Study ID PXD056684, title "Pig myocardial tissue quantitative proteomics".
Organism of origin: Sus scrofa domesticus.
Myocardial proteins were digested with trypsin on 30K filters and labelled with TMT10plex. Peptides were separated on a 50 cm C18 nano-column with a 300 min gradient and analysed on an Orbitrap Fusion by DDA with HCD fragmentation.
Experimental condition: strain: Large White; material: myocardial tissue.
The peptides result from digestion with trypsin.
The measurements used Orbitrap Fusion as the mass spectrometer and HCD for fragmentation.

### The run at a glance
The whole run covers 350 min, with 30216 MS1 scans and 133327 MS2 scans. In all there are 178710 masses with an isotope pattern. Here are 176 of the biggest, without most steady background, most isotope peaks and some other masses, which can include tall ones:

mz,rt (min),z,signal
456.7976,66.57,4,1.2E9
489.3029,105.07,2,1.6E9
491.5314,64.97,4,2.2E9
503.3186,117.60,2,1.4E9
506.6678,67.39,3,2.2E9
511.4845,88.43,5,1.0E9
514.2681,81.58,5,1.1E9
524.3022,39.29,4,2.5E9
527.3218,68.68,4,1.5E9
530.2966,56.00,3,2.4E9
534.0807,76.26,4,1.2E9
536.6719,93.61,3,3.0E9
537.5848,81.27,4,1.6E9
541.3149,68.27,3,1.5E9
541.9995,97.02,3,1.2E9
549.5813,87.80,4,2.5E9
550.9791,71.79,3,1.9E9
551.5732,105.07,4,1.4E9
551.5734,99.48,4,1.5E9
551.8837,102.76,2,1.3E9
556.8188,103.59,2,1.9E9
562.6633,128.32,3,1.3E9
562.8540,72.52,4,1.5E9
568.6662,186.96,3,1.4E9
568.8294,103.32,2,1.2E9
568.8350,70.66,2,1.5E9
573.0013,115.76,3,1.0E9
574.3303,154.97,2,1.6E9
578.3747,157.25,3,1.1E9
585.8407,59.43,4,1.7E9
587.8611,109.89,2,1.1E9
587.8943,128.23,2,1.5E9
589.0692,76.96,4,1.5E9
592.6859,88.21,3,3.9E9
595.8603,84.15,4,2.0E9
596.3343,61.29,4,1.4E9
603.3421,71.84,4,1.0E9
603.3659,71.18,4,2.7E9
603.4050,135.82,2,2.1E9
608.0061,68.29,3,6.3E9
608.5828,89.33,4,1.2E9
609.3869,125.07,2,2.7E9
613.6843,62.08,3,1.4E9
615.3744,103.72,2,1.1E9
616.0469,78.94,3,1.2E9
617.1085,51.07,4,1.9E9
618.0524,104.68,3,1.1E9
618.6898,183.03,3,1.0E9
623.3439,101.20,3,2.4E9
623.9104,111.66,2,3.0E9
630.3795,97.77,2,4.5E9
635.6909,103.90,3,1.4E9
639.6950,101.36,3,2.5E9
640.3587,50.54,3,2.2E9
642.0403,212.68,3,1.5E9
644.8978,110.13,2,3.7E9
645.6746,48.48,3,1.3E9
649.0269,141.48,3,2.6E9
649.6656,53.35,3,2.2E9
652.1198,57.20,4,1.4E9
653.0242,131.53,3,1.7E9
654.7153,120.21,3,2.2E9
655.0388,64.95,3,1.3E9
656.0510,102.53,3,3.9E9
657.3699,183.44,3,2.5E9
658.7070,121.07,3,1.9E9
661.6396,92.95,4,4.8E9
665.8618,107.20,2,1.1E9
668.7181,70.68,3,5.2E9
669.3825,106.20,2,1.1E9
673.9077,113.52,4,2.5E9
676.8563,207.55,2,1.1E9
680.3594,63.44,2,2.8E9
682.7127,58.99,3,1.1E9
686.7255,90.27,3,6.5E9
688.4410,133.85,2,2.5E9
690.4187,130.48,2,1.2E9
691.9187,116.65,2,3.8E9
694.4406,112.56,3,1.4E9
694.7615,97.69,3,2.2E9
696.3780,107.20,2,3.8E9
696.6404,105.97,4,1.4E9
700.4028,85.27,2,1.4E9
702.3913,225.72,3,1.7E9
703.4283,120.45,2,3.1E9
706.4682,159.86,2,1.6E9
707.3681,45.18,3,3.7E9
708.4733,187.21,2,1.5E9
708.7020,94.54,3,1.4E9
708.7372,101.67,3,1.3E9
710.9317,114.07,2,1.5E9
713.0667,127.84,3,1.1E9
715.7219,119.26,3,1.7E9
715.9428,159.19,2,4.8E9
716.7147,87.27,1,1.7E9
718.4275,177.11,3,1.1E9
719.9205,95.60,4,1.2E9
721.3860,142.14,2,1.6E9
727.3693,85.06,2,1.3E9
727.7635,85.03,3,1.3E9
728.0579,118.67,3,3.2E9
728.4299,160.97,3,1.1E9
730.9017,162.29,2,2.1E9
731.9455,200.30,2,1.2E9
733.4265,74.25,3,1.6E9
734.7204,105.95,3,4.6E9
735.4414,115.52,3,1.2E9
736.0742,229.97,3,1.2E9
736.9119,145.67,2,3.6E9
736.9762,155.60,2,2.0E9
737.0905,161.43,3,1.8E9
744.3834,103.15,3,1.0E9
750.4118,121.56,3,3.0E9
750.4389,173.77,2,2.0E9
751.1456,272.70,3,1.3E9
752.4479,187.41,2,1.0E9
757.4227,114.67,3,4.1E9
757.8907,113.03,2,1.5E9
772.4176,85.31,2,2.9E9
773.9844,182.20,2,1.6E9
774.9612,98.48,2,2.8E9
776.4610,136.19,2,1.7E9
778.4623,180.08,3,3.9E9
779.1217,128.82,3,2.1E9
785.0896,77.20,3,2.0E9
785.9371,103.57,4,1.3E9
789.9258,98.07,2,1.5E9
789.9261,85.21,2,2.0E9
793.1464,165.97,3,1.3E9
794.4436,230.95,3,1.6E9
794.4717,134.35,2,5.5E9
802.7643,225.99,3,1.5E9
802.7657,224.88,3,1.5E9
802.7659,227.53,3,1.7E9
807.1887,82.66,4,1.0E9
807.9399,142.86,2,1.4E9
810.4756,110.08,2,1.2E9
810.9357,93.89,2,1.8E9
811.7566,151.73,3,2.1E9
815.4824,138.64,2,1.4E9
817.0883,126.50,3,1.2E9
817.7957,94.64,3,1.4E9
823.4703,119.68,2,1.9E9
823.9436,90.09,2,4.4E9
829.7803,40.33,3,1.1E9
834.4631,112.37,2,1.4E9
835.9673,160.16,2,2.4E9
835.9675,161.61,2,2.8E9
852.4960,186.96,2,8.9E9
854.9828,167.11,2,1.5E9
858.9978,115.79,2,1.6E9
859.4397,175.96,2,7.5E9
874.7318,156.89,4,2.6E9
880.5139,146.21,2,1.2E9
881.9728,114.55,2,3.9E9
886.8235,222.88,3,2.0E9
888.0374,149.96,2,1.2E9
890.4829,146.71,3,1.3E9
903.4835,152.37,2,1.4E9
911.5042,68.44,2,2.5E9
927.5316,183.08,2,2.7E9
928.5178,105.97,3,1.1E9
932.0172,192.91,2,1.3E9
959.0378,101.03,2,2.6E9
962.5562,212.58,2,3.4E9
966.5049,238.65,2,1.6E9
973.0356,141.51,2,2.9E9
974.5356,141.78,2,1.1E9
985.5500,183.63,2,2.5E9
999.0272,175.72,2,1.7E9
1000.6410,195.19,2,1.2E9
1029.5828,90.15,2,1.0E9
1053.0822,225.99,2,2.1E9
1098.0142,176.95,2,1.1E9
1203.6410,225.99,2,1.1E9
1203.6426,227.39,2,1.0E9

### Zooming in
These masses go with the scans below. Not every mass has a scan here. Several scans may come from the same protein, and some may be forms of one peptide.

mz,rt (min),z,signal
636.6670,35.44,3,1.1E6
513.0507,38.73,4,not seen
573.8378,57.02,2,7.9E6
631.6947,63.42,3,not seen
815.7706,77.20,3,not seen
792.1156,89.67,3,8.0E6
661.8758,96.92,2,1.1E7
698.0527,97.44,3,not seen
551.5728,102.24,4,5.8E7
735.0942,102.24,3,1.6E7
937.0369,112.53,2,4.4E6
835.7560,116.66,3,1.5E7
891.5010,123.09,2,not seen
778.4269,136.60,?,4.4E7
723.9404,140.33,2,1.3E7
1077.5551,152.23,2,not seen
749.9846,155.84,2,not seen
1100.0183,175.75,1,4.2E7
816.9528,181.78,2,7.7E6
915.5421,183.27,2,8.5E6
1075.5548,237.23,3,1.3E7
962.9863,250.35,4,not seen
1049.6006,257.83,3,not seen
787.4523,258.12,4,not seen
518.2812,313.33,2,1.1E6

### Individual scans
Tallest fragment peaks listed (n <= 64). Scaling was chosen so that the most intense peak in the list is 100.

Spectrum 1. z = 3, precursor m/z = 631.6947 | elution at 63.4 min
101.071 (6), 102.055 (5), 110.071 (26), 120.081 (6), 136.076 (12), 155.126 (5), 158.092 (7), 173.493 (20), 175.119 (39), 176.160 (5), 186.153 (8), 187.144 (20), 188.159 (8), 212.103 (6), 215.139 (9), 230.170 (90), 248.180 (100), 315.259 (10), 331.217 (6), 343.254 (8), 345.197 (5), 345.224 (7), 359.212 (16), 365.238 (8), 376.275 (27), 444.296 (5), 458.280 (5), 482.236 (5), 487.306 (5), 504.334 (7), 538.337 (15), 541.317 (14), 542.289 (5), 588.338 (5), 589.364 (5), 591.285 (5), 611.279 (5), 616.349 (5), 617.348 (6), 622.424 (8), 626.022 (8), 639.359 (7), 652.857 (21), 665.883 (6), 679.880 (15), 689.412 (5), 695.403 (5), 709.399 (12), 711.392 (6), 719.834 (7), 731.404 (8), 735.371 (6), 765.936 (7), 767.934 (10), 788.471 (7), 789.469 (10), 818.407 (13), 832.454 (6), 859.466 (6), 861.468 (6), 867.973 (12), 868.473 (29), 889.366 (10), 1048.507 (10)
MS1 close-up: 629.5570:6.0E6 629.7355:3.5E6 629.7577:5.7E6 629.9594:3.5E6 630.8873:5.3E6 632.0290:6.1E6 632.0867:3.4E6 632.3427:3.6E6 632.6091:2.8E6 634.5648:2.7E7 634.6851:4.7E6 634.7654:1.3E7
Proposed sequence: [TMT6plex]-EIGSSDK[TMT6plex]EILTSR (prob. 99%)
Marked peaks: imm. E = 102.055 | y1-NH3 = 158.092 | y1 = 175.119 | tag ion = 230.170 | a1 = 331.217 | b1 = 359.212 | a2 = 444.296 | y7^2 = 538.337 | b7^2 = 588.338 | y5 = 589.364 | b4 = 616.349 | prec-NH3^3 = 626.022 | b8^2 = 652.857 | b9^2 = 709.399 | y11^2 = 711.392 | b10^2 = 765.936 | y12^2 = 767.934 | b6 = 818.407

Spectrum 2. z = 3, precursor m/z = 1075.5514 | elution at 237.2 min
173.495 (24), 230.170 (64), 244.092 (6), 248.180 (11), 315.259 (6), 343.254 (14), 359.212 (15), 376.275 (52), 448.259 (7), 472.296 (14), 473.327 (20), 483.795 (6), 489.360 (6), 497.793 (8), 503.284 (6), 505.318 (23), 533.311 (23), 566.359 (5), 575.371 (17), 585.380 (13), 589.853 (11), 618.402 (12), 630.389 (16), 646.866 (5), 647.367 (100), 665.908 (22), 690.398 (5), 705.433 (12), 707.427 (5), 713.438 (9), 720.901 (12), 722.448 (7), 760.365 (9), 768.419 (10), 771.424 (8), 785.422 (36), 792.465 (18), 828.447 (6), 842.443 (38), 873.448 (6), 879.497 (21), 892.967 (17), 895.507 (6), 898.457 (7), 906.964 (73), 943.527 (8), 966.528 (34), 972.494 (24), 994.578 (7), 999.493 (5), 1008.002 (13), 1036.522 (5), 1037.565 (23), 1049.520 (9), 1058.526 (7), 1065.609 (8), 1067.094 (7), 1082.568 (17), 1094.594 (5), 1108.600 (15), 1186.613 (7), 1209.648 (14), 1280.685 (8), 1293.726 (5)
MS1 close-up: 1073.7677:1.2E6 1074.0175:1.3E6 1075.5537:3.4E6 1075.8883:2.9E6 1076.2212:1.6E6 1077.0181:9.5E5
Proposed sequence: [TMT6plex]-TLLIVSHDQGFLDDVC[Carbamidomethyl]TDIIHLDAQ[Deamidated]R (prob. 35%); [TMT6plex]-EVC[Carbamidomethyl]RPDSLDTSSLC[Carbamidomethyl]NHVK[TMT6plex]YEK[TMT6plex] (prob. 10%); something else (prob. 55%)
Marked peaks (first sequence): tag ion = 230.170 | b10^2 = 647.367 | b11^2 = 720.901 | y8 = 966.528 | b10 = 1293.726

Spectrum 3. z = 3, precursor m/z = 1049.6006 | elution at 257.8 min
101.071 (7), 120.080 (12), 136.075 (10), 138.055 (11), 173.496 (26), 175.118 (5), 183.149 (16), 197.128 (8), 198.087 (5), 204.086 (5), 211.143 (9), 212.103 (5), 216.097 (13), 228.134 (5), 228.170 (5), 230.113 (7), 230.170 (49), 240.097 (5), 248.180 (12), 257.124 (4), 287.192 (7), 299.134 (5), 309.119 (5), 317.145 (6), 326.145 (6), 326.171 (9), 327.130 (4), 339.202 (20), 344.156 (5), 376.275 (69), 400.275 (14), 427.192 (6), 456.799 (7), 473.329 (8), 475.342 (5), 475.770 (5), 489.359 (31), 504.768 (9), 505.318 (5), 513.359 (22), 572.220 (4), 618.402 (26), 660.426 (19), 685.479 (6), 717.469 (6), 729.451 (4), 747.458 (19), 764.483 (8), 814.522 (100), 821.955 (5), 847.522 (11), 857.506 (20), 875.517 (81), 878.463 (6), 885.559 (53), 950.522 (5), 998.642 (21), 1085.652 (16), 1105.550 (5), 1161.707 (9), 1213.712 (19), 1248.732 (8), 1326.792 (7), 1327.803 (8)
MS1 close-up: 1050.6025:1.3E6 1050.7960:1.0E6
Proposed sequence: [TMT6plex]-GILFSQPLQITNTQQSYIAPVELK[TMT6plex] (prob. 99%)
Marked peaks: imm. Q = 101.071 | imm. F = 120.080 | imm. Y = 136.075 | internal PL-CO = 183.149 | internal PV = 197.128 | internal SQ-H2O = 198.087 | internal PL = 211.143 | internal TQ-H2O = 212.103 | internal SQ = 216.097 | internal TQ = 230.113 | tag ion = 230.170 | internal QQ = 257.124 | b1 = 287.192 | internal TNT-H2O = 299.134 | internal TNT = 317.145 | internal NTQ-H2O = 326.145 | internal PVE = 326.171 | internal QPL = 339.202 | internal NTQ = 344.156 | y1 = 376.275 | b2 = 400.275 | y2 = 489.359 | b3 = 513.359 | y3 = 618.402 | b4 = 660.426 | y4 = 717.469 | b5-H2O = 729.451 | b5 = 747.458 | y5 = 814.522 | a6 = 847.522 | b6-H2O = 857.506 | b6 = 875.517 | y6 = 885.559 | y7 = 998.642 | b8 = 1085.652 | y8 = 1161.707 | b9 = 1213.712 | y9 = 1248.732 | b10 = 1326.792 | b10 isotope = 1327.803

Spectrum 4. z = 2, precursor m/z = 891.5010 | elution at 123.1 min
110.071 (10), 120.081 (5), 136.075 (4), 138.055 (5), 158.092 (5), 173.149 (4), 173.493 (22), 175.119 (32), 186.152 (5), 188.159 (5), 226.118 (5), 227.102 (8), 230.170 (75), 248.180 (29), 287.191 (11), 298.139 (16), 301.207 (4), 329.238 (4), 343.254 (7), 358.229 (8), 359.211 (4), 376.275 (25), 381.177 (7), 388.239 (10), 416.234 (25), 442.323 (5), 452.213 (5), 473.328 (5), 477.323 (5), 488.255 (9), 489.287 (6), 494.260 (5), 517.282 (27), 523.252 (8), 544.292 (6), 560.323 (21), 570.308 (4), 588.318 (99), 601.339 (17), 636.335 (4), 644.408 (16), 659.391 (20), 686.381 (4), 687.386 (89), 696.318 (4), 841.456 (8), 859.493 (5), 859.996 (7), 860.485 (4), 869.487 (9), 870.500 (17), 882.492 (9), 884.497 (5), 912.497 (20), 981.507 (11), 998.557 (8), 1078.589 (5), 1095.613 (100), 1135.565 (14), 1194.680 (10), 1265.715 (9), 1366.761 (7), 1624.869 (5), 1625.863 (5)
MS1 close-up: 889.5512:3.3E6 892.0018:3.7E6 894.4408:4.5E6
Proposed sequence: [TMT6plex]-GETAVPGAPEALTALR (prob. 99%)
Marked peaks: y1-NH3 = 158.092 | y1 = 175.119 | internal PGA = 226.118 | internal PE = 227.102 | tag ion = 230.170 | b1 = 287.191 | internal APE = 298.139 | a2 = 388.239 | b2 = 416.234 | internal PGAPE = 452.213 | a3 = 489.287 | b3 = 517.282 | internal PGAPEA = 523.252 | a4 = 560.323 | b4-H2O = 570.308 | b4 = 588.318 | y6 = 644.408 | a5 = 659.391 | b5 = 687.386 | b7 = 841.456 | y8 = 870.500 | prec-H2O^2 = 882.492 | a8 = 884.497 | b8 = 912.497 | y10 = 998.557 | y11-NH3 = 1078.589 | y11 = 1095.613 | y12 = 1194.680 | y13 = 1265.715 | y14 = 1366.761

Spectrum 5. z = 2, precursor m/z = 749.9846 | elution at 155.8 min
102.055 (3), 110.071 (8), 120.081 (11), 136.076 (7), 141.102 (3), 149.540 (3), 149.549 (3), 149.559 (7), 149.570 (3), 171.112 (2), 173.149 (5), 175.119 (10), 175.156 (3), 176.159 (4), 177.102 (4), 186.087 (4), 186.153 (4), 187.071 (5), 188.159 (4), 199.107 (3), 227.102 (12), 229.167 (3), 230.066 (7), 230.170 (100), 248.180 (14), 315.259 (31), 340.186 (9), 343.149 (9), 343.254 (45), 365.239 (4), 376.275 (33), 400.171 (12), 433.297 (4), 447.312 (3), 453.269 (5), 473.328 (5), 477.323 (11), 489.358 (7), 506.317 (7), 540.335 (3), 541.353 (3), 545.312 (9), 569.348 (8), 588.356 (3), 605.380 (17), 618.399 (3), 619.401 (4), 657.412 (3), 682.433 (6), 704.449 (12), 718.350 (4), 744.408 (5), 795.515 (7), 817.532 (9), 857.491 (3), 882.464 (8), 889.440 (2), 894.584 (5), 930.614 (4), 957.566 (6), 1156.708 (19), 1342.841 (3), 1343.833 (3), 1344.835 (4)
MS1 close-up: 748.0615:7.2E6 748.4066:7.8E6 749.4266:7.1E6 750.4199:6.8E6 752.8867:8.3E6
Proposed sequence: [TMT6plex]-LPEILVQTK[TMT6plex] (prob. 99%)
Marked peaks: imm. E = 102.055 | tag ion = 230.170 | a1 = 315.259 | internal PEI = 340.186 | b1 = 343.254 | y1 = 376.275 | internal PEIL = 453.269 | y2 = 477.323 | a3 = 541.353 | b3 = 569.348 | y3-NH3 = 588.356 | y3 = 605.380 | b4 = 682.433 | y4 = 704.449 | b5 = 795.515 | y5 = 817.532 | b6 = 894.584 | y6 = 930.614 | y8 = 1156.708

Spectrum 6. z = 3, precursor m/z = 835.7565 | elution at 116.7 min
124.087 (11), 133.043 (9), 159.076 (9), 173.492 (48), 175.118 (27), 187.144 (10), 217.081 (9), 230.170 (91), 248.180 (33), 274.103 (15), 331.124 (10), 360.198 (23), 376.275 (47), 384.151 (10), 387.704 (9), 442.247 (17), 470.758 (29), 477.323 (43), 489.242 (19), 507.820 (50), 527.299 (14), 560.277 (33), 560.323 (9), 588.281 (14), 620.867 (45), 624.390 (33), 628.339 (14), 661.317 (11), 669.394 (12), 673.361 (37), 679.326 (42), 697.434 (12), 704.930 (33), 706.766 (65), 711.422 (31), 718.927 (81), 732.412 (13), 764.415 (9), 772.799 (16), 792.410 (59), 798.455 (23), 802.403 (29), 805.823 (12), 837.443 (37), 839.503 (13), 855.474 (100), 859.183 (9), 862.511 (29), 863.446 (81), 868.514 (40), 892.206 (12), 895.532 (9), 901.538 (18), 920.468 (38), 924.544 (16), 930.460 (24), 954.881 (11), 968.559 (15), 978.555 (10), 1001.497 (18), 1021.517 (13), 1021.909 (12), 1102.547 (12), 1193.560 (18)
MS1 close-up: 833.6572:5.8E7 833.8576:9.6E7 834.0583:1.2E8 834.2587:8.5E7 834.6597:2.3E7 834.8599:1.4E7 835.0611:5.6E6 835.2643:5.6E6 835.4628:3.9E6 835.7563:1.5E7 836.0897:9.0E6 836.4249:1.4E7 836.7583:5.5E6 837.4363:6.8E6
Proposed sequence: [TMT6plex]-SC[Carbamidomethyl]TTLAGTGDAGDTIGSSFTK[TMT6plex] (prob. 99%)
Marked peaks: imm. C(cam) = 133.043 | tag ion = 230.170 | internal TGD = 274.103 | internal GTGD = 331.124 | y1 = 376.275 | y2 = 477.323 | y3 = 624.390 | b4-H2O = 661.317 | b4 = 679.326 | y4 = 711.422 | a5 = 764.415 | b5 = 792.410 | y5 = 798.455 | y6 = 855.474 | b6 = 863.446 | b7 = 920.468 | y7 = 968.559 | b8 = 1021.517 | b10 = 1193.560

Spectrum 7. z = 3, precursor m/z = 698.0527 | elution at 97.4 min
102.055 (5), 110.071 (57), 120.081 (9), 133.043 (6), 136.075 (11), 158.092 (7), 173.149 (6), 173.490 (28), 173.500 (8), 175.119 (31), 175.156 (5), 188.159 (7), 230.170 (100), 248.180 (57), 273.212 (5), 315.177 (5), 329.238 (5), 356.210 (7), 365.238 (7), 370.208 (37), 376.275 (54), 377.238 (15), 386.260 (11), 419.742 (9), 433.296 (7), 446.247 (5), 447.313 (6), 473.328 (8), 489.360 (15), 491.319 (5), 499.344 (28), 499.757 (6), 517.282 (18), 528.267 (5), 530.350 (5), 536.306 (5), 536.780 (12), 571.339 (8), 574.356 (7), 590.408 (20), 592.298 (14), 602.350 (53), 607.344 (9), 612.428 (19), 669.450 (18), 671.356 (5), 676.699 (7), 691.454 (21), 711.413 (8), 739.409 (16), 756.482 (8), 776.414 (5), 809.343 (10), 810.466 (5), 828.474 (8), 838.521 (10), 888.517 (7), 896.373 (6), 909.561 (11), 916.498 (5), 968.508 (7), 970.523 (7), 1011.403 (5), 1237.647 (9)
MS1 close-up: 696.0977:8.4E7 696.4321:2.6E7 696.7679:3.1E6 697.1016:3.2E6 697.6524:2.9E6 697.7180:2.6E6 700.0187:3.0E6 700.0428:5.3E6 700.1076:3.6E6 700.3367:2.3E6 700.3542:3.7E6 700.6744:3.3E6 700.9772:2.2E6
Proposed sequence: [TMT6plex]-FPQHVC[Carbamidomethyl]GQAFTTLK[TMT6plex] (prob. 99%)
Marked peaks: imm. H = 110.071 | imm. F = 120.081 | imm. C(cam) = 133.043 | tag ion = 230.170 | b4^2 = 370.208 | y1 = 376.275 | b1 = 377.238 | b5^2 = 419.742 | y2 = 489.360 | b6^2 = 499.757 | b7^2 = 528.267 | a3 = 574.356 | y3 = 590.408 | b8^2 = 592.298 | b3 = 602.350 | y4 = 691.454 | a4 = 711.413 | b4 = 739.409 | y5 = 838.521 | y6 = 909.561 | y9-NH3 = 1237.647

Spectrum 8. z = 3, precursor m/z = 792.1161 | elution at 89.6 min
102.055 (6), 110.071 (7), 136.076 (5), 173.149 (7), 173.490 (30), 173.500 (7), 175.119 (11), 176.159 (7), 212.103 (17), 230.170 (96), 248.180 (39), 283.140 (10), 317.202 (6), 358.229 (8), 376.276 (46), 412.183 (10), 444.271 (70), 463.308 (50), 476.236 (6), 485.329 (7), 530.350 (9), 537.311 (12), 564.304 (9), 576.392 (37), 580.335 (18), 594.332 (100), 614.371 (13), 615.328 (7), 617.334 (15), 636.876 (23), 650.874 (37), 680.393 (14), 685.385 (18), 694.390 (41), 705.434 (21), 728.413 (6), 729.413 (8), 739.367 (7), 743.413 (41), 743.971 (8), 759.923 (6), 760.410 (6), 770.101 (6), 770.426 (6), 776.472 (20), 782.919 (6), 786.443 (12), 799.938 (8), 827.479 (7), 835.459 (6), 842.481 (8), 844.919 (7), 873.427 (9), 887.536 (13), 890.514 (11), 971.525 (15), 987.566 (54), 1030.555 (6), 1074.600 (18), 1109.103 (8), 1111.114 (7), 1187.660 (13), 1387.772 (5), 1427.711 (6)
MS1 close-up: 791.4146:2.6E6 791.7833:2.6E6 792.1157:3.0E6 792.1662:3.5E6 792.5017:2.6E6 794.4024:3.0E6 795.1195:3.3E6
Proposed sequence: [TMT6plex]-QK[TMT6plex]GDWNLSPNAEISK[TMT6plex] (prob. 99%)
Marked peaks: imm. E = 102.055 | internal PN = 212.103 | tag ion = 230.170 | internal PNA = 283.140 | b1 = 358.229 | y1 = 376.276 | internal PNAE = 412.183 | b4^2 = 444.271 | y2 = 463.308 | b5^2 = 537.311 | y3 = 576.392 | b6^2 = 594.332 | b7^2 = 650.874 | b8-H2O^2 = 685.385 | b8^2 = 694.390 | y4 = 705.434 | y5 = 776.472 | prec-NH3^3 = 786.443 | b10^2 = 799.938 | b11^2 = 835.459 | b4 = 887.536 | y6 = 890.514 | y7 = 987.566 | y8 = 1074.600 | b6 = 1187.660 | b8 = 1387.772

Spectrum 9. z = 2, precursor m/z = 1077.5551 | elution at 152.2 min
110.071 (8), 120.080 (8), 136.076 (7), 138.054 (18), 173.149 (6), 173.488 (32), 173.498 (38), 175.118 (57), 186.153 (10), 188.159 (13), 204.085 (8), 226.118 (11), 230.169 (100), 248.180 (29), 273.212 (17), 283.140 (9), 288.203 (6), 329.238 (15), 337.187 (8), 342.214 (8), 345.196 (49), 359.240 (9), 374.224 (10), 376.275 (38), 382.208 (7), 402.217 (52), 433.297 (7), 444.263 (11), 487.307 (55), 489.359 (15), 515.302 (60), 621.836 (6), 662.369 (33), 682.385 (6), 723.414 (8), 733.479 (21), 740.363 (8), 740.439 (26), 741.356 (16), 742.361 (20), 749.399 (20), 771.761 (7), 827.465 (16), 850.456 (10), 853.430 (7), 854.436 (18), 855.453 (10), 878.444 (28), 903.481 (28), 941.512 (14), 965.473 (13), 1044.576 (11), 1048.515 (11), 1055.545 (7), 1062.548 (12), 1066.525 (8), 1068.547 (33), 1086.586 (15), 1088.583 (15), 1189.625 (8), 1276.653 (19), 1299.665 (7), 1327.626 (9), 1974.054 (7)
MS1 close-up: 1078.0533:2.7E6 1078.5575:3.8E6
Proposed sequence: [TMT6plex]-DGIFSESTFNSPQGVAIR (prob. 99%)
Marked peaks: imm. F = 120.080 | y1 = 175.118 | internal PQ = 226.118 | tag ion = 230.169 | internal PQG = 283.140 | y2 = 288.203 | y3-NH3 = 342.214 | b1 = 345.196 | y3 = 359.240 | a2 = 374.224 | internal PQGV = 382.208 | b2 = 402.217 | a3 = 487.307 | b3 = 515.302 | b4 = 662.369 | y7-NH3 = 723.414 | y7 = 740.439 | b5 = 749.399 | y8 = 827.465 | b6 = 878.444 | y9 = 941.512 | b7 = 965.473 | b8-H2O = 1048.515 | b8 = 1066.525 | prec-H2O^2 = 1068.547 | y10 = 1088.583 | y11 = 1189.625 | y12 = 1276.653 | b10 = 1327.626

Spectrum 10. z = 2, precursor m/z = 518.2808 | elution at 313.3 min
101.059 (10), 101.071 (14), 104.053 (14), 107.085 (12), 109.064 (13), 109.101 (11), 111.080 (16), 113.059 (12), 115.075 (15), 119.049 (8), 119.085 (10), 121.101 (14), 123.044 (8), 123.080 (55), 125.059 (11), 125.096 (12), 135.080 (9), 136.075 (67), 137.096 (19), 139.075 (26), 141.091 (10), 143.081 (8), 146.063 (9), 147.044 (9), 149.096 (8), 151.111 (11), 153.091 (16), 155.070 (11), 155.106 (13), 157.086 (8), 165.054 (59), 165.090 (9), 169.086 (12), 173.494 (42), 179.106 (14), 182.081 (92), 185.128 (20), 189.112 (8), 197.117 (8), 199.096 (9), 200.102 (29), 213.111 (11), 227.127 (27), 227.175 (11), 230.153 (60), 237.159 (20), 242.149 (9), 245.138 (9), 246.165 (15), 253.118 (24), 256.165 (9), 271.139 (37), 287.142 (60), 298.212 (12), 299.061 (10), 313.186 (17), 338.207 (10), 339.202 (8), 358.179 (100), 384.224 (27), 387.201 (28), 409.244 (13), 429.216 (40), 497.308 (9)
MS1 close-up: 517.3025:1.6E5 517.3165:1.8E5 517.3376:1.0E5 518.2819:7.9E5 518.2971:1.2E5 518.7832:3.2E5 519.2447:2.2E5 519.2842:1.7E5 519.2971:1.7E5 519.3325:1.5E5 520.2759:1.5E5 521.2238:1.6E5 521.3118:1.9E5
Proposed sequence: [Acetyl]-MALMGNK[TMT6plex] (prob. 60%); something else (prob. 40%)
Marked peaks: imm. M = 104.053 | a1 = 146.063 | b3 = 358.179

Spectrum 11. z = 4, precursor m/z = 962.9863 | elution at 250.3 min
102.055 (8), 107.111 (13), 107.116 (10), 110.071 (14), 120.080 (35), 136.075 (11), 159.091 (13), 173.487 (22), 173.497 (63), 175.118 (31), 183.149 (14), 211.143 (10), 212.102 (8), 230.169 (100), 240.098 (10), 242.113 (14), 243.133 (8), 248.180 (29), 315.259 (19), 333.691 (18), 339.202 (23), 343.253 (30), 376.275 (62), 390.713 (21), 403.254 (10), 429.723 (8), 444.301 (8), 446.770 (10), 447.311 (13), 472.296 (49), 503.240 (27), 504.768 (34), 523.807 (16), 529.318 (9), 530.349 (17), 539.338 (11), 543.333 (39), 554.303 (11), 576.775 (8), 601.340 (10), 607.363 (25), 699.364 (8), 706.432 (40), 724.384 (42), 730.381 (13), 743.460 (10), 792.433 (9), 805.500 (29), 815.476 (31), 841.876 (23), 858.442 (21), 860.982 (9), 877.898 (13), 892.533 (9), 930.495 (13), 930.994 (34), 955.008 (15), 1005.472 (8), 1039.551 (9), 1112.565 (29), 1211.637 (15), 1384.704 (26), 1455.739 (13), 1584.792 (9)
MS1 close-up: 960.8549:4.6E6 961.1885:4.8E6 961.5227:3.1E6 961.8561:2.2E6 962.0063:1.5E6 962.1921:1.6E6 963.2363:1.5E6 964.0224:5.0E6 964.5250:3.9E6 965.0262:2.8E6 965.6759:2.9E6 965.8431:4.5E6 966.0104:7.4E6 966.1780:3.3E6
Proposed sequence: none found

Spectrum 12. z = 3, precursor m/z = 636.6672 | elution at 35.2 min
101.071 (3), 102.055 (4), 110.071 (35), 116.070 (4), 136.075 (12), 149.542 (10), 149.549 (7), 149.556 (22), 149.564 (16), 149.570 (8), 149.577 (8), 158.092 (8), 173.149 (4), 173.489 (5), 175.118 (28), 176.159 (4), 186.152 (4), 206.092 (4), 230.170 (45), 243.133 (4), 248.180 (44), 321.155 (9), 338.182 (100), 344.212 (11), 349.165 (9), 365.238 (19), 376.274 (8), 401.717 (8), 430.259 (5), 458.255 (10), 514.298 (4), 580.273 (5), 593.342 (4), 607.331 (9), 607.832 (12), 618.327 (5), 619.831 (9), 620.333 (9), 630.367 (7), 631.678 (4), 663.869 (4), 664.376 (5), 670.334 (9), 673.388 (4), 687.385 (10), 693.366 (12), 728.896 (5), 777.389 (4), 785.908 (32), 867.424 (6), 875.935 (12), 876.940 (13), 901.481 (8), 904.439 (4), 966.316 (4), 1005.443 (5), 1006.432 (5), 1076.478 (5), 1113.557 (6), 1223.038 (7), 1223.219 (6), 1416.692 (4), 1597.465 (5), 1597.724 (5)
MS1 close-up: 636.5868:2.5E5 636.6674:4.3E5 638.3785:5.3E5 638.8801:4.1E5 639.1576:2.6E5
Proposed sequence: [TMT6plex]-NNPDK[TMT6plex]GEIEDYR (prob. 99%)
Marked peaks: imm. E = 102.055 | imm. Y = 136.075 | y1-NH3 = 158.092 | y1 = 175.118 | tag ion = 230.170 | y2-NH3 = 321.155 | y2 = 338.182 | b1 = 344.212 | a2 = 430.259 | b2 = 458.255 | b5^2 = 514.298 | b7^2 = 607.331 | b7^2 isotope = 607.832 | y8^2 = 619.831 | y8^2 isotope = 620.333 | b8^2 = 663.869 | b8^2 isotope = 664.376 | b4 = 670.334 | b10-NH3^2 = 777.389 | b10^2 = 785.908

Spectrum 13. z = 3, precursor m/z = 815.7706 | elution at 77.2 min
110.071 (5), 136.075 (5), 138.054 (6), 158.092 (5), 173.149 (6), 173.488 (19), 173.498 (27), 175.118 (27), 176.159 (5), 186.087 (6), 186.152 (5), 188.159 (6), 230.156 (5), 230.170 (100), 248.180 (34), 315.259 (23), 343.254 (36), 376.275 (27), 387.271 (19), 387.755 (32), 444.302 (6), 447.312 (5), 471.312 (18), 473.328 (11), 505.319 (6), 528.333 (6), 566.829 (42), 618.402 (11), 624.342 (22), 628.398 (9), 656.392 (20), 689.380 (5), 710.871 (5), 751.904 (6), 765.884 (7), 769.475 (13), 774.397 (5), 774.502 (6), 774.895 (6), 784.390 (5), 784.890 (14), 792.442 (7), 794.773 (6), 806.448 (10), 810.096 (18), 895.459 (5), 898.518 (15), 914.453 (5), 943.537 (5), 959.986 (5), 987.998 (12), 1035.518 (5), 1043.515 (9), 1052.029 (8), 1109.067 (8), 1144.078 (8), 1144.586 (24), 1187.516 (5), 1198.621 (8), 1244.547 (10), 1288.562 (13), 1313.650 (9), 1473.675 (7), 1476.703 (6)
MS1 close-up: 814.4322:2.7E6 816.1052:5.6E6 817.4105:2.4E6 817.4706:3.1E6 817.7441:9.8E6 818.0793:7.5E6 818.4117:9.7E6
Proposed sequence: [TMT6plex]-LQGQLEQGDDTAADRLEK[TMT6plex] (prob. 99%)
Marked peaks: internal QG-CO = 158.092 | internal QG = 186.087 | tag ion = 230.170 | a1 = 315.259 | b1 = 343.254 | y1 = 376.275 | y4^2 = 387.755 | b2 = 471.312 | y2 = 505.319 | b3 = 528.333 | y8^2 = 566.829 | y3 = 618.402 | y9^2 = 624.342 | a4 = 628.398 | b4 = 656.392 | y12-NH3^2 = 765.884 | b5 = 769.475 | y12^2 = 774.397 | y4 = 774.502 | y12^2 isotope = 774.895 | prec-NH3^3 = 810.096 | y14^2 = 895.459 | b6 = 898.518 | b15^2 = 914.453 | y6-NH3 = 943.537 | y16^2 = 987.998 | b17^2 = 1035.518 | y17-NH3^2 = 1043.515 | y17^2 = 1052.029 | b9 = 1198.621 | b10 = 1313.650

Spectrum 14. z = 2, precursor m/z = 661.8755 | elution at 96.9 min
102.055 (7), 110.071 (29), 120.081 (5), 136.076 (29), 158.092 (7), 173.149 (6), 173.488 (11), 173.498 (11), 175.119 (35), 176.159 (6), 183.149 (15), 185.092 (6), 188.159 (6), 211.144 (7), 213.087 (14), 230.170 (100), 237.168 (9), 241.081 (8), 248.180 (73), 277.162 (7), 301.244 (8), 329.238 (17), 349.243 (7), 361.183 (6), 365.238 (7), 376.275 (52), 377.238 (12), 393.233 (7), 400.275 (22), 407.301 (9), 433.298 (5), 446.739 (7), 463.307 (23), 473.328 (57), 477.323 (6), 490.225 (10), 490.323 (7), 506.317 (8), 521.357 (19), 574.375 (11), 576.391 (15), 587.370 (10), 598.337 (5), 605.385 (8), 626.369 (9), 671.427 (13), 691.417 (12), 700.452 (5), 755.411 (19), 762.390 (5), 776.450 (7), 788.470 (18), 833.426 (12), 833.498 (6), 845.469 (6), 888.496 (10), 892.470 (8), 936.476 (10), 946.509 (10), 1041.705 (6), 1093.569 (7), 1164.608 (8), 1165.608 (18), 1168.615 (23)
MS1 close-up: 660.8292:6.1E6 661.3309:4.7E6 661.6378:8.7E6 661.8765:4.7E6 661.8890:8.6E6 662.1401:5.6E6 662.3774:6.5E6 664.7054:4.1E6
Proposed sequence: [TMT6plex]-FIAGTGC[Carbamidomethyl]LVR (prob. 90%)
Marked peaks: imm. F = 120.081 | y1-NH3 = 158.092 | y1 = 175.119 | tag ion = 230.170 | a1 = 349.243 | b1 = 377.238 | b2 = 490.323 | y7 = 762.390 | b6 = 776.450 | y8 = 833.426 | b7 = 936.476 | y9 = 946.509

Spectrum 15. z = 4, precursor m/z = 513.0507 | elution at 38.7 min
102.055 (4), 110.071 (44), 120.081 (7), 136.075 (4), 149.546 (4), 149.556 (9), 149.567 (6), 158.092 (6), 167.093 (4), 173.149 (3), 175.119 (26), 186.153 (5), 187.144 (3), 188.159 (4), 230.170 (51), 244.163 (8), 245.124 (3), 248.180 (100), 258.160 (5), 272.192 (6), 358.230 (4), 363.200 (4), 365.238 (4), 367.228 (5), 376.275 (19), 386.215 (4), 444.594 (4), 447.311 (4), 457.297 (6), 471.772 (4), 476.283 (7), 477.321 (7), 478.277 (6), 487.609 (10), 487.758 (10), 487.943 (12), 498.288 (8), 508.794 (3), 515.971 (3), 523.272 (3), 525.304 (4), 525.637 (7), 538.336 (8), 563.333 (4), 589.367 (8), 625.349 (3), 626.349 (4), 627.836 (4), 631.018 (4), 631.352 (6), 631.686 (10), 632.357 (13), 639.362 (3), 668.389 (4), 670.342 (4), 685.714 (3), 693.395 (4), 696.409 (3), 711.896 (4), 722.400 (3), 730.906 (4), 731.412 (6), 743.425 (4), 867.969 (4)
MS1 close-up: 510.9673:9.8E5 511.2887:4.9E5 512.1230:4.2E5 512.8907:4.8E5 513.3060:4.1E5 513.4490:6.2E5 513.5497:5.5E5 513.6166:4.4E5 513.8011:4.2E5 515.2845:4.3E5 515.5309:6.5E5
Compared with scan 1, the neutral mass is about 156.11 Da heavier. Recurring here: that scan's y1, y5 and y7^2. Moved by the same mass, divided by the ion's charge: scan 1's b8^2 to 730.906 (b9^2 here).
Proposed sequence: [TMT6plex]-REIGSSDK[TMT6plex]EILTSR (prob. 90%)
Marked peaks: imm. E = 102.055 | y1-NH3 = 158.092 | y1 = 175.119 | tag ion = 230.170 | y2-NH3 = 245.124 | b2^2 = 258.160 | y3 = 363.200 | b8^3 = 444.594 | y4 = 476.283 | b9^3 = 487.609 | b7^2 = 487.758 | b9^3 isotope = 487.943 | b2-NH3 = 498.288 | prec-NH3^4 = 508.794 | b10^3 = 525.304 | b10^3 isotope = 525.637 | y7^2 = 538.336 | y5 = 589.367 | y9^2 = 639.362 | b4-NH3 = 668.389 | b9-NH3^2 = 722.400 | b9^2 = 730.906 | b9^2 isotope = 731.412

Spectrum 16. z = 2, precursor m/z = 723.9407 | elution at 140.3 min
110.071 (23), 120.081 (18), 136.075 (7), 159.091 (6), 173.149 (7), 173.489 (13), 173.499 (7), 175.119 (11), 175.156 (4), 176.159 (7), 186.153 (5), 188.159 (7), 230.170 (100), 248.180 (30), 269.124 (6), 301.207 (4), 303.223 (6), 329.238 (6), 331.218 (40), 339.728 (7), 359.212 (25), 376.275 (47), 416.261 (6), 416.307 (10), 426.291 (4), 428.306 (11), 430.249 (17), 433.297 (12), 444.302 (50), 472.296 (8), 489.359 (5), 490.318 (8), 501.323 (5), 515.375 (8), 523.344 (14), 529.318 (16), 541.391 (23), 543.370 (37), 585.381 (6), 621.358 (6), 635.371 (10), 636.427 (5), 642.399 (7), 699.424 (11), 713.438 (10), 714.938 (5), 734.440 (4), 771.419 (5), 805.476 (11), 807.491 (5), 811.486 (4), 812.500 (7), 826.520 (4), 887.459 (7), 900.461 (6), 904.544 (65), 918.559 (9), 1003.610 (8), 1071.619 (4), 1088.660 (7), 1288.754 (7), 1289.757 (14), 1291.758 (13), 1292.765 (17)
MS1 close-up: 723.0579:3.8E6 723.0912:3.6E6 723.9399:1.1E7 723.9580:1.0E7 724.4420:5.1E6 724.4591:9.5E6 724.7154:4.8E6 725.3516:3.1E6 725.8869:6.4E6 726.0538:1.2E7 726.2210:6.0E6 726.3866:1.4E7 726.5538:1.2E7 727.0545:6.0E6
Proposed sequence: [TMT6plex]-EILQIMNK[TMT6plex] (prob. 99%)
Marked peaks: tag ion = 230.170 | a1 = 331.218 | b1 = 359.212 | y1 = 376.275 | a2 = 444.302 | b2 = 472.296 | y2 = 490.318 | b3 = 585.381 | y3 = 621.358 | b4 = 713.438 | prec-H2O^2 = 714.938 | y4 = 734.440 | b5 = 826.520 | y7 = 1088.660
Probable co-eluting peptide: [TMT6plex]-TIVPGNIFK[TMT6plex] [z=2] - y2 = 523.344 | b3 = 543.370 | y3 = 636.427 | y5 = 807.491 | b6 = 811.486 | y6 = 904.544 | y7 = 1003.610

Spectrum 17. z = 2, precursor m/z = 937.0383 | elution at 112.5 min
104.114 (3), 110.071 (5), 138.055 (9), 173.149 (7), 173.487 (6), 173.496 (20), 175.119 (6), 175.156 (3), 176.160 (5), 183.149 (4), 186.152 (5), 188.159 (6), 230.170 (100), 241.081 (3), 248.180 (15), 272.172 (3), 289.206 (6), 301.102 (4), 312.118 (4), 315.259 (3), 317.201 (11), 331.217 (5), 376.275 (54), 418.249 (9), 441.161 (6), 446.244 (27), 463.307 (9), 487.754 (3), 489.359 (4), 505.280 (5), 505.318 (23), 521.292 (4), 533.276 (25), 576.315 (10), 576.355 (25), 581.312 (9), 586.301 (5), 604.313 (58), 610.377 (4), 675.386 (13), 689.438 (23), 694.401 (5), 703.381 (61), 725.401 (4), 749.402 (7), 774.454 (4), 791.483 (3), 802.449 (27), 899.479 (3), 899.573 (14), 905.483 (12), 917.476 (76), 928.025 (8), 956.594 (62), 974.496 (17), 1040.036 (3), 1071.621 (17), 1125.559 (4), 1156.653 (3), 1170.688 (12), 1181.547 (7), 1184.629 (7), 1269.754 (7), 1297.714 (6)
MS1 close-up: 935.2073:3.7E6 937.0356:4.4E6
Proposed sequence: [TMT6plex]-SESAVVDGPILAEK[TMT6plex] (prob. 99%)
Marked peaks: tag ion = 230.170 | a1 = 289.206 | b1 = 317.201 | y1 = 376.275 | a2 = 418.249 | b2 = 446.244 | a3 = 505.280 | y2 = 505.318 | b3 = 533.276 | a4 = 576.315 | y3 = 576.355 | b4-H2O = 586.301 | b4 = 604.313 | a5 = 675.386 | y4 = 689.438 | b5 = 703.381 | a6 = 774.454 | b6 = 802.449 | y6 = 899.573 | b7 = 917.476 | prec-H2O^2 = 928.025 | y7 = 956.594 | b8 = 974.496 | y8 = 1071.621 | y9 = 1170.688 | b10 = 1184.629 | y10 = 1269.754 | b11 = 1297.714

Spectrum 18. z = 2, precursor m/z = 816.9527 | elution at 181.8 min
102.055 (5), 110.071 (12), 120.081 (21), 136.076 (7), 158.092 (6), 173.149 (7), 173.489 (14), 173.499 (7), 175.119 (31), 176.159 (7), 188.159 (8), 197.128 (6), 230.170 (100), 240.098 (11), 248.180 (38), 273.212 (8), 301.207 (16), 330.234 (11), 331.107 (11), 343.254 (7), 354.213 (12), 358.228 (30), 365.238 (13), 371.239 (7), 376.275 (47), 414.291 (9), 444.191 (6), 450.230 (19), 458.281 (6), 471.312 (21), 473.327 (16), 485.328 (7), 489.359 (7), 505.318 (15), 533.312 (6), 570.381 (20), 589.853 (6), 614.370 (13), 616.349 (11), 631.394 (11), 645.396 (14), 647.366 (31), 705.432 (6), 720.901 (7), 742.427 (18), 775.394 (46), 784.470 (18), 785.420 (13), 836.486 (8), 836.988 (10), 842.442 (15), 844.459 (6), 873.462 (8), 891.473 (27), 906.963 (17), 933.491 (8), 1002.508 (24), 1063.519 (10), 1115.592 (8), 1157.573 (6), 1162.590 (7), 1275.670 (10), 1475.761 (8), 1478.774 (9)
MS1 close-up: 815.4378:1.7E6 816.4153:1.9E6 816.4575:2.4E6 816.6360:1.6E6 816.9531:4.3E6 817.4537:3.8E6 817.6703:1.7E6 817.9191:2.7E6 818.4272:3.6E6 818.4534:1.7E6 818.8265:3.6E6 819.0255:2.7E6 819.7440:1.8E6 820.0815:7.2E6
Proposed sequence: [TMT6plex]-QLVGDMEIFPVR (prob. 99%)
Marked peaks: imm. E = 102.055 | imm. F = 120.081 | y1-NH3 = 158.092 | y1 = 175.119 | tag ion = 230.170 | a1 = 330.234 | y3-NH3 = 354.213 | b1 = 358.228 | y3 = 371.239 | b2 = 471.312 | b3 = 570.381 | y5-NH3 = 614.370 | y5 = 631.394 | b5 = 742.427 | b6 = 873.462 | y7 = 891.473 | b7 = 1002.508 | y9 = 1063.519 | b8 = 1115.592 | y10 = 1162.590 | y11 = 1275.670

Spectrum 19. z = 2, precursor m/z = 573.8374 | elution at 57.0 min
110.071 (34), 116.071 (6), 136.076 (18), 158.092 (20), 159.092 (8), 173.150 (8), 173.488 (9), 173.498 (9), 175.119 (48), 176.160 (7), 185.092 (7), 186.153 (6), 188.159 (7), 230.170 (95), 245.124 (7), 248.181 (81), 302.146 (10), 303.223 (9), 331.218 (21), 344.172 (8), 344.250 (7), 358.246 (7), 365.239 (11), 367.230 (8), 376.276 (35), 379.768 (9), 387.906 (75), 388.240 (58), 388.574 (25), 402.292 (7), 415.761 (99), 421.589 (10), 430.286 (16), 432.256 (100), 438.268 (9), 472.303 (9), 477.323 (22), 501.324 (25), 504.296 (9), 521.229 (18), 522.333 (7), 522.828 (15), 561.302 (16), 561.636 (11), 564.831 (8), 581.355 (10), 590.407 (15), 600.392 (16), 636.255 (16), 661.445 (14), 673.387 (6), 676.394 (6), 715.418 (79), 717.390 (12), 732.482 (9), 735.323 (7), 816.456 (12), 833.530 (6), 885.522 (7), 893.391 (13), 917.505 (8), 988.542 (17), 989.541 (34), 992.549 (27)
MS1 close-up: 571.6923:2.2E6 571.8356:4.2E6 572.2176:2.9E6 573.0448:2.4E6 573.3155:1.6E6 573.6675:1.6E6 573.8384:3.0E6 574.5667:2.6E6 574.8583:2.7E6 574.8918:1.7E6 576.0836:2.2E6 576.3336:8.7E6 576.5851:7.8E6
Proposed sequence: [TMT6plex]-TVAVDLGSR (prob. 99%)
Marked peaks: y1-NH3 = 158.092 | y1 = 175.119 | tag ion = 230.170 | y2-NH3 = 245.124 | y3-NH3 = 302.146 | a1 = 303.223 | b1 = 331.218 | a2 = 402.292 | b2 = 430.286 | y4 = 432.256 | b3 = 501.324 | prec-H2O^2 = 564.831 | b4 = 600.392 | b5 = 715.418 | y7 = 717.390 | y8 = 816.456 | b7 = 885.522

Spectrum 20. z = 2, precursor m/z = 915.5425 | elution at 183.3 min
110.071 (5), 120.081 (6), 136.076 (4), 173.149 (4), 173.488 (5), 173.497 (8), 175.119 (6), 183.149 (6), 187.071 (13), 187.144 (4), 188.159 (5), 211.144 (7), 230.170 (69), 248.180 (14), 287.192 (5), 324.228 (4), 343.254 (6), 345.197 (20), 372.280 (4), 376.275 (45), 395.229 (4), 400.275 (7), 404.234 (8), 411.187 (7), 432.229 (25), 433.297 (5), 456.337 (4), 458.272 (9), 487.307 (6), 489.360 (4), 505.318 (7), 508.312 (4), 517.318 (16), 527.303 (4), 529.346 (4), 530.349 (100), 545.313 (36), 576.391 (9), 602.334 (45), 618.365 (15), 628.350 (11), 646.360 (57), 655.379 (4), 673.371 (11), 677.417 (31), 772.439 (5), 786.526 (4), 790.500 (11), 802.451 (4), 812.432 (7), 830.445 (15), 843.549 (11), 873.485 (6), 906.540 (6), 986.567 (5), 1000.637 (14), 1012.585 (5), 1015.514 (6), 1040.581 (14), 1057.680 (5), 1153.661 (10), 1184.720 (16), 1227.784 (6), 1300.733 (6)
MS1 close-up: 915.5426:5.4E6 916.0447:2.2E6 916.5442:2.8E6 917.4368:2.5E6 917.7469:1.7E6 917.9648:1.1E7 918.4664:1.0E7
Proposed sequence: [TMT6plex]-DSLTPSPLLFPGK[TMT6plex] (prob. 99%)
Marked peaks: imm. F = 120.081 | internal PL-CO = 183.149 | internal PL = 211.144 | tag ion = 230.170 | internal PLL = 324.228 | b1 = 345.197 | y1 = 376.275 | internal PSPL = 395.229 | a2 = 404.234 | b2 = 432.229 | y2 = 433.297 | internal PSPLL = 508.312 | a3 = 517.318 | b3-H2O = 527.303 | y3 = 530.349 | b3 = 545.313 | a4 = 618.365 | b4-H2O = 628.350 | b4 = 646.360 | internal PSPLLF = 655.379 | y4 = 677.417 | y5 = 790.500 | a6 = 802.451 | b6-H2O = 812.432 | b6 = 830.445 | prec-H2O^2 = 906.540 | y7 = 1000.637 | a8 = 1012.585 | b8 = 1040.581 | b9 = 1153.661 | y9 = 1184.720 | b10 = 1300.733
Probable co-eluting peptide: [TMT6plex]-GLSDAVTIGPITVK[TMT6plex] [z=2] - b2 = 400.275 | b3 = 487.307 | y3 = 576.391 | b4 = 602.334 | b5 = 673.371 | b6 = 772.439 | y5 = 786.526 | y6 = 843.549 | b7 = 873.485 | b8 = 986.567 | y8 = 1057.680 | y10 = 1227.784

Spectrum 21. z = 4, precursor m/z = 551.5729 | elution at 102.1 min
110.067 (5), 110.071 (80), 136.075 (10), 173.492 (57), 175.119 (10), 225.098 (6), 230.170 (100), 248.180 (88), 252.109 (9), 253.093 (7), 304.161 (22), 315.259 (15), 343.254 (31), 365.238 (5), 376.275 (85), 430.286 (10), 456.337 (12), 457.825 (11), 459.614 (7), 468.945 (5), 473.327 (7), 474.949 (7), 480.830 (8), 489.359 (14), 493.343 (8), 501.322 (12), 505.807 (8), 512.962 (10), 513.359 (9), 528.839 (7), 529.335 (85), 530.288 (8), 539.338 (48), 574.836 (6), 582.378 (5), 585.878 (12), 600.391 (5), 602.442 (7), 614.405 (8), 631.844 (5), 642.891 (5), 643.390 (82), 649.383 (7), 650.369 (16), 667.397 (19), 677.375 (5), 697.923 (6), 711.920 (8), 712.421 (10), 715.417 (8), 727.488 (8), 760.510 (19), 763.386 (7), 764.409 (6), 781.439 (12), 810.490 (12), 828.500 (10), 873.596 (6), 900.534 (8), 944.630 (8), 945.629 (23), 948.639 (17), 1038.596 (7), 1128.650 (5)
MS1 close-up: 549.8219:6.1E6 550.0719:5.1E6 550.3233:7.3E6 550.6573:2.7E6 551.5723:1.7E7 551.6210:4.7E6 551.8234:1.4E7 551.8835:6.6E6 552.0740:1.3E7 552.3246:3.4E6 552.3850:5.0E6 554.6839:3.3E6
Proposed sequence: [TMT6plex]-LLSGYLLFRDFC[Carbamidomethyl]LK[TMT6plex] (prob. 85%); something else (prob. 15%)
Marked peaks: imm. Y = 136.075 | tag ion = 230.170 | a1 = 315.259 | b1 = 343.254 | y1 = 376.275 | b2 = 456.337 | y2 = 489.359 | b4-H2O = 582.378 | b4 = 600.391 | y3 = 649.383

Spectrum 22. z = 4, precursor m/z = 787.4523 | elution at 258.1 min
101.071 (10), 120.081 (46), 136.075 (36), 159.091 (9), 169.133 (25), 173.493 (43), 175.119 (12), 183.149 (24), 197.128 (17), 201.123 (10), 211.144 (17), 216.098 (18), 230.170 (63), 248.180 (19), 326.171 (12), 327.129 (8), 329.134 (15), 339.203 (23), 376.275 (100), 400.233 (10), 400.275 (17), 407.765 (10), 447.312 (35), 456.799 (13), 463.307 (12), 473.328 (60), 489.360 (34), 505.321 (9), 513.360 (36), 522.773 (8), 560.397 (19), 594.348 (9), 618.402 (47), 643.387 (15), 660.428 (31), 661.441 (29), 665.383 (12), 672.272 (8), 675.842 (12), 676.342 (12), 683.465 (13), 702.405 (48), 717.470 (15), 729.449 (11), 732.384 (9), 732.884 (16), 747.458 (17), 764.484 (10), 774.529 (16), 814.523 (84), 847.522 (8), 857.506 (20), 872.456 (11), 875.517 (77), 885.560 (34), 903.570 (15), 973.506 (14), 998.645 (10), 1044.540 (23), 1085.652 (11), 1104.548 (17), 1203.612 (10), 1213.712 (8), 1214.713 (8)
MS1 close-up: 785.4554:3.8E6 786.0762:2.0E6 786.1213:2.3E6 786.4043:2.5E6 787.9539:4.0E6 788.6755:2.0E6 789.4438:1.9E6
The same neutral mass as scan 3, at another charge and at about the same time. The peaks in common include that scan's b9, y1, y2, y3, y4, y5, y6 and y7.
Proposed sequence: [TMT6plex]-GILFSQPLQITNTQQSYIAPVELK[TMT6plex] (prob. 99%)
Marked peaks: imm. Q = 101.071 | imm. F = 120.081 | imm. Y = 136.075 | internal PV-CO = 169.133 | internal PL-CO = 183.149 | internal PV = 197.128 | internal PL = 211.144 | internal SQ = 216.098 | tag ion = 230.170 | internal PVE = 326.171 | internal QPL = 339.203 | y1 = 376.275 | b2 = 400.275 | y5^2 = 407.765 | y2 = 489.360 | b3 = 513.360 | y3 = 618.402 | b4 = 660.428 | y4 = 717.470 | b5-H2O = 729.449 | b5 = 747.458 | y5 = 814.523 | a6 = 847.522 | b6-H2O = 857.506 | b6 = 875.517 | y6 = 885.560 | y7 = 998.645 | b8 = 1085.652 | b9 = 1213.712 | b9 isotope = 1214.713
Probable co-eluting peptide: [TMT6plex]-MLLDPMGGIVMTNDGNAILR [z=3] - y1 = 175.119 | y6 = 643.387 | b4 = 702.405 | y8 = 872.456 | y9 = 973.506 | b8 = 1044.540 | y10 = 1104.548 | y11 = 1203.612

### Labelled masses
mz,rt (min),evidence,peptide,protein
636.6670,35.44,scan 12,[TMT6plex]-NNPDK[TMT6plex]GEIEDYR,"Polyribonucleotide nucleotidyltransferase 1, mitochondrial (A0A8D1XE26)"
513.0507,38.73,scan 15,[TMT6plex]-REIGSSDK[TMT6plex]EILTSR,"Polyribonucleotide nucleotidyltransferase 1, mitochondrial (A0A8D1XE26)"
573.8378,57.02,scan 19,[TMT6plex]-TVAVDLGSR,"Polyribonucleotide nucleotidyltransferase 1, mitochondrial (A0A8D1XE26)"
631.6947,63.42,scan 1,[TMT6plex]-EIGSSDK[TMT6plex]EILTSR,"Polyribonucleotide nucleotidyltransferase 1, mitochondrial (A0A8D1XE26)"
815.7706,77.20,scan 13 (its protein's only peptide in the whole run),[TMT6plex]-LQGQLEQGDDTAADRLEK[TMT6plex],ABCF1 (rests on one peptide)
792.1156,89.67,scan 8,[TMT6plex]-QK[TMT6plex]GDWNLSPNAEISK[TMT6plex],DDO
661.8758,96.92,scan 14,[TMT6plex]-FIAGTGC[Carbamidomethyl]LVR,Glycerol-3-phosphate phosphatase (A0A4X1VW71)
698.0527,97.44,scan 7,[TMT6plex]-FPQHVC[Carbamidomethyl]GQAFTTLK[TMT6plex],DDO
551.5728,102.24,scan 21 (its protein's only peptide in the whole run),[TMT6plex]-LLSGYLLFRDFC[Carbamidomethyl]LK[TMT6plex],G protein-coupled receptor kinase (A0A480N3R6) (rests on one peptide)
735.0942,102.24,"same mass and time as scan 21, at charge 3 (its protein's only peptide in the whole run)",[TMT6plex]-LLSGYLLFRDFC[Carbamidomethyl]LK[TMT6plex],G protein-coupled receptor kinase (A0A480N3R6) (rests on one peptide)
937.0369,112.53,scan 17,[TMT6plex]-SESAVVDGPILAEK[TMT6plex],NHL repeat-containing protein 2 (A0A8D1FWK4)
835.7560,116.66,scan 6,[TMT6plex]-SC[Carbamidomethyl]TTLAGTGDAGDTIGSSFTK[TMT6plex],NHL repeat-containing protein 2 (A0A8D1FWK4)
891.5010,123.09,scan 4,[TMT6plex]-GETAVPGAPEALTALR,Glycerol-3-phosphate phosphatase (A0A4X1VW71)
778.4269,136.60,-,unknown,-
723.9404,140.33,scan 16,[TMT6plex]-EILQIMNK[TMT6plex],"Polyribonucleotide nucleotidyltransferase 1, mitochondrial (A0A8D1XE26)"
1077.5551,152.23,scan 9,[TMT6plex]-DGIFSESTFNSPQGVAIR,NHL repeat-containing protein 2 (A0A8D1FWK4)
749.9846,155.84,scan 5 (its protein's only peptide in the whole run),[TMT6plex]-LPEILVQTK[TMT6plex],D-lactate dehydrogenase (cytochrome) (A0A8D0Y2X3) (rests on one peptide)
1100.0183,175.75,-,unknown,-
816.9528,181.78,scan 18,[TMT6plex]-QLVGDMEIFPVR,DDO
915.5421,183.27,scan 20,[TMT6plex]-DSLTPSPLLFPGK[TMT6plex],NHL repeat-containing protein 2 (A0A8D1FWK4)
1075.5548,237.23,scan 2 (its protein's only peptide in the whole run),[TMT6plex]-TLLIVSHDQGFLDDVC[Carbamidomethyl]TDIIHLDAQ[Deamidated]R (only a guess),"ABCF1, if the peptide is right (rests on one peptide)"
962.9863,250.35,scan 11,unknown,-
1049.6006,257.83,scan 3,[TMT6plex]-GILFSQPLQITNTQQSYIAPVELK[TMT6plex],NHL repeat-containing protein 2 (A0A8D1FWK4)
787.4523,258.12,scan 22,[TMT6plex]-GILFSQPLQITNTQQSYIAPVELK[TMT6plex],NHL repeat-containing protein 2 (A0A8D1FWK4)
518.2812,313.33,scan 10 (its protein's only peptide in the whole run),[Acetyl]-MALMGNK[TMT6plex] (uncertain),"Olfactory receptor 56-like (A0A8D1ERH1), if the peptide is right (rests on one peptide)"

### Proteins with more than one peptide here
- Scans 1, 12, 15, 16 and 19: 5 peptides of Polyribonucleotide nucleotidyltransferase 1, mitochondrial (A0A8D1XE26). These scans cover residues 46-54, 119-132, 520-531 and 587-594 of its 787 residues.
- Scans 3, 6, 9, 17, 20 and 22: 5 peptides of NHL repeat-containing protein 2 (A0A8D1FWK4). These scans cover residues 216-228, 270-287, 508-528, 574-587 and 699-722 of its 725 residues.
- Scans 4 and 14: 2 peptides of Glycerol-3-phosphate phosphatase (A0A4X1VW71). These scans cover residues 42-57 and 211-220 of its 350 residues.
- Scans 7, 8 and 18: 3 peptides of D-aspartate oxidase (DDO, A3KCL7). These scans cover residues 127-140, 189-200 and 238-252 of its 341 residues.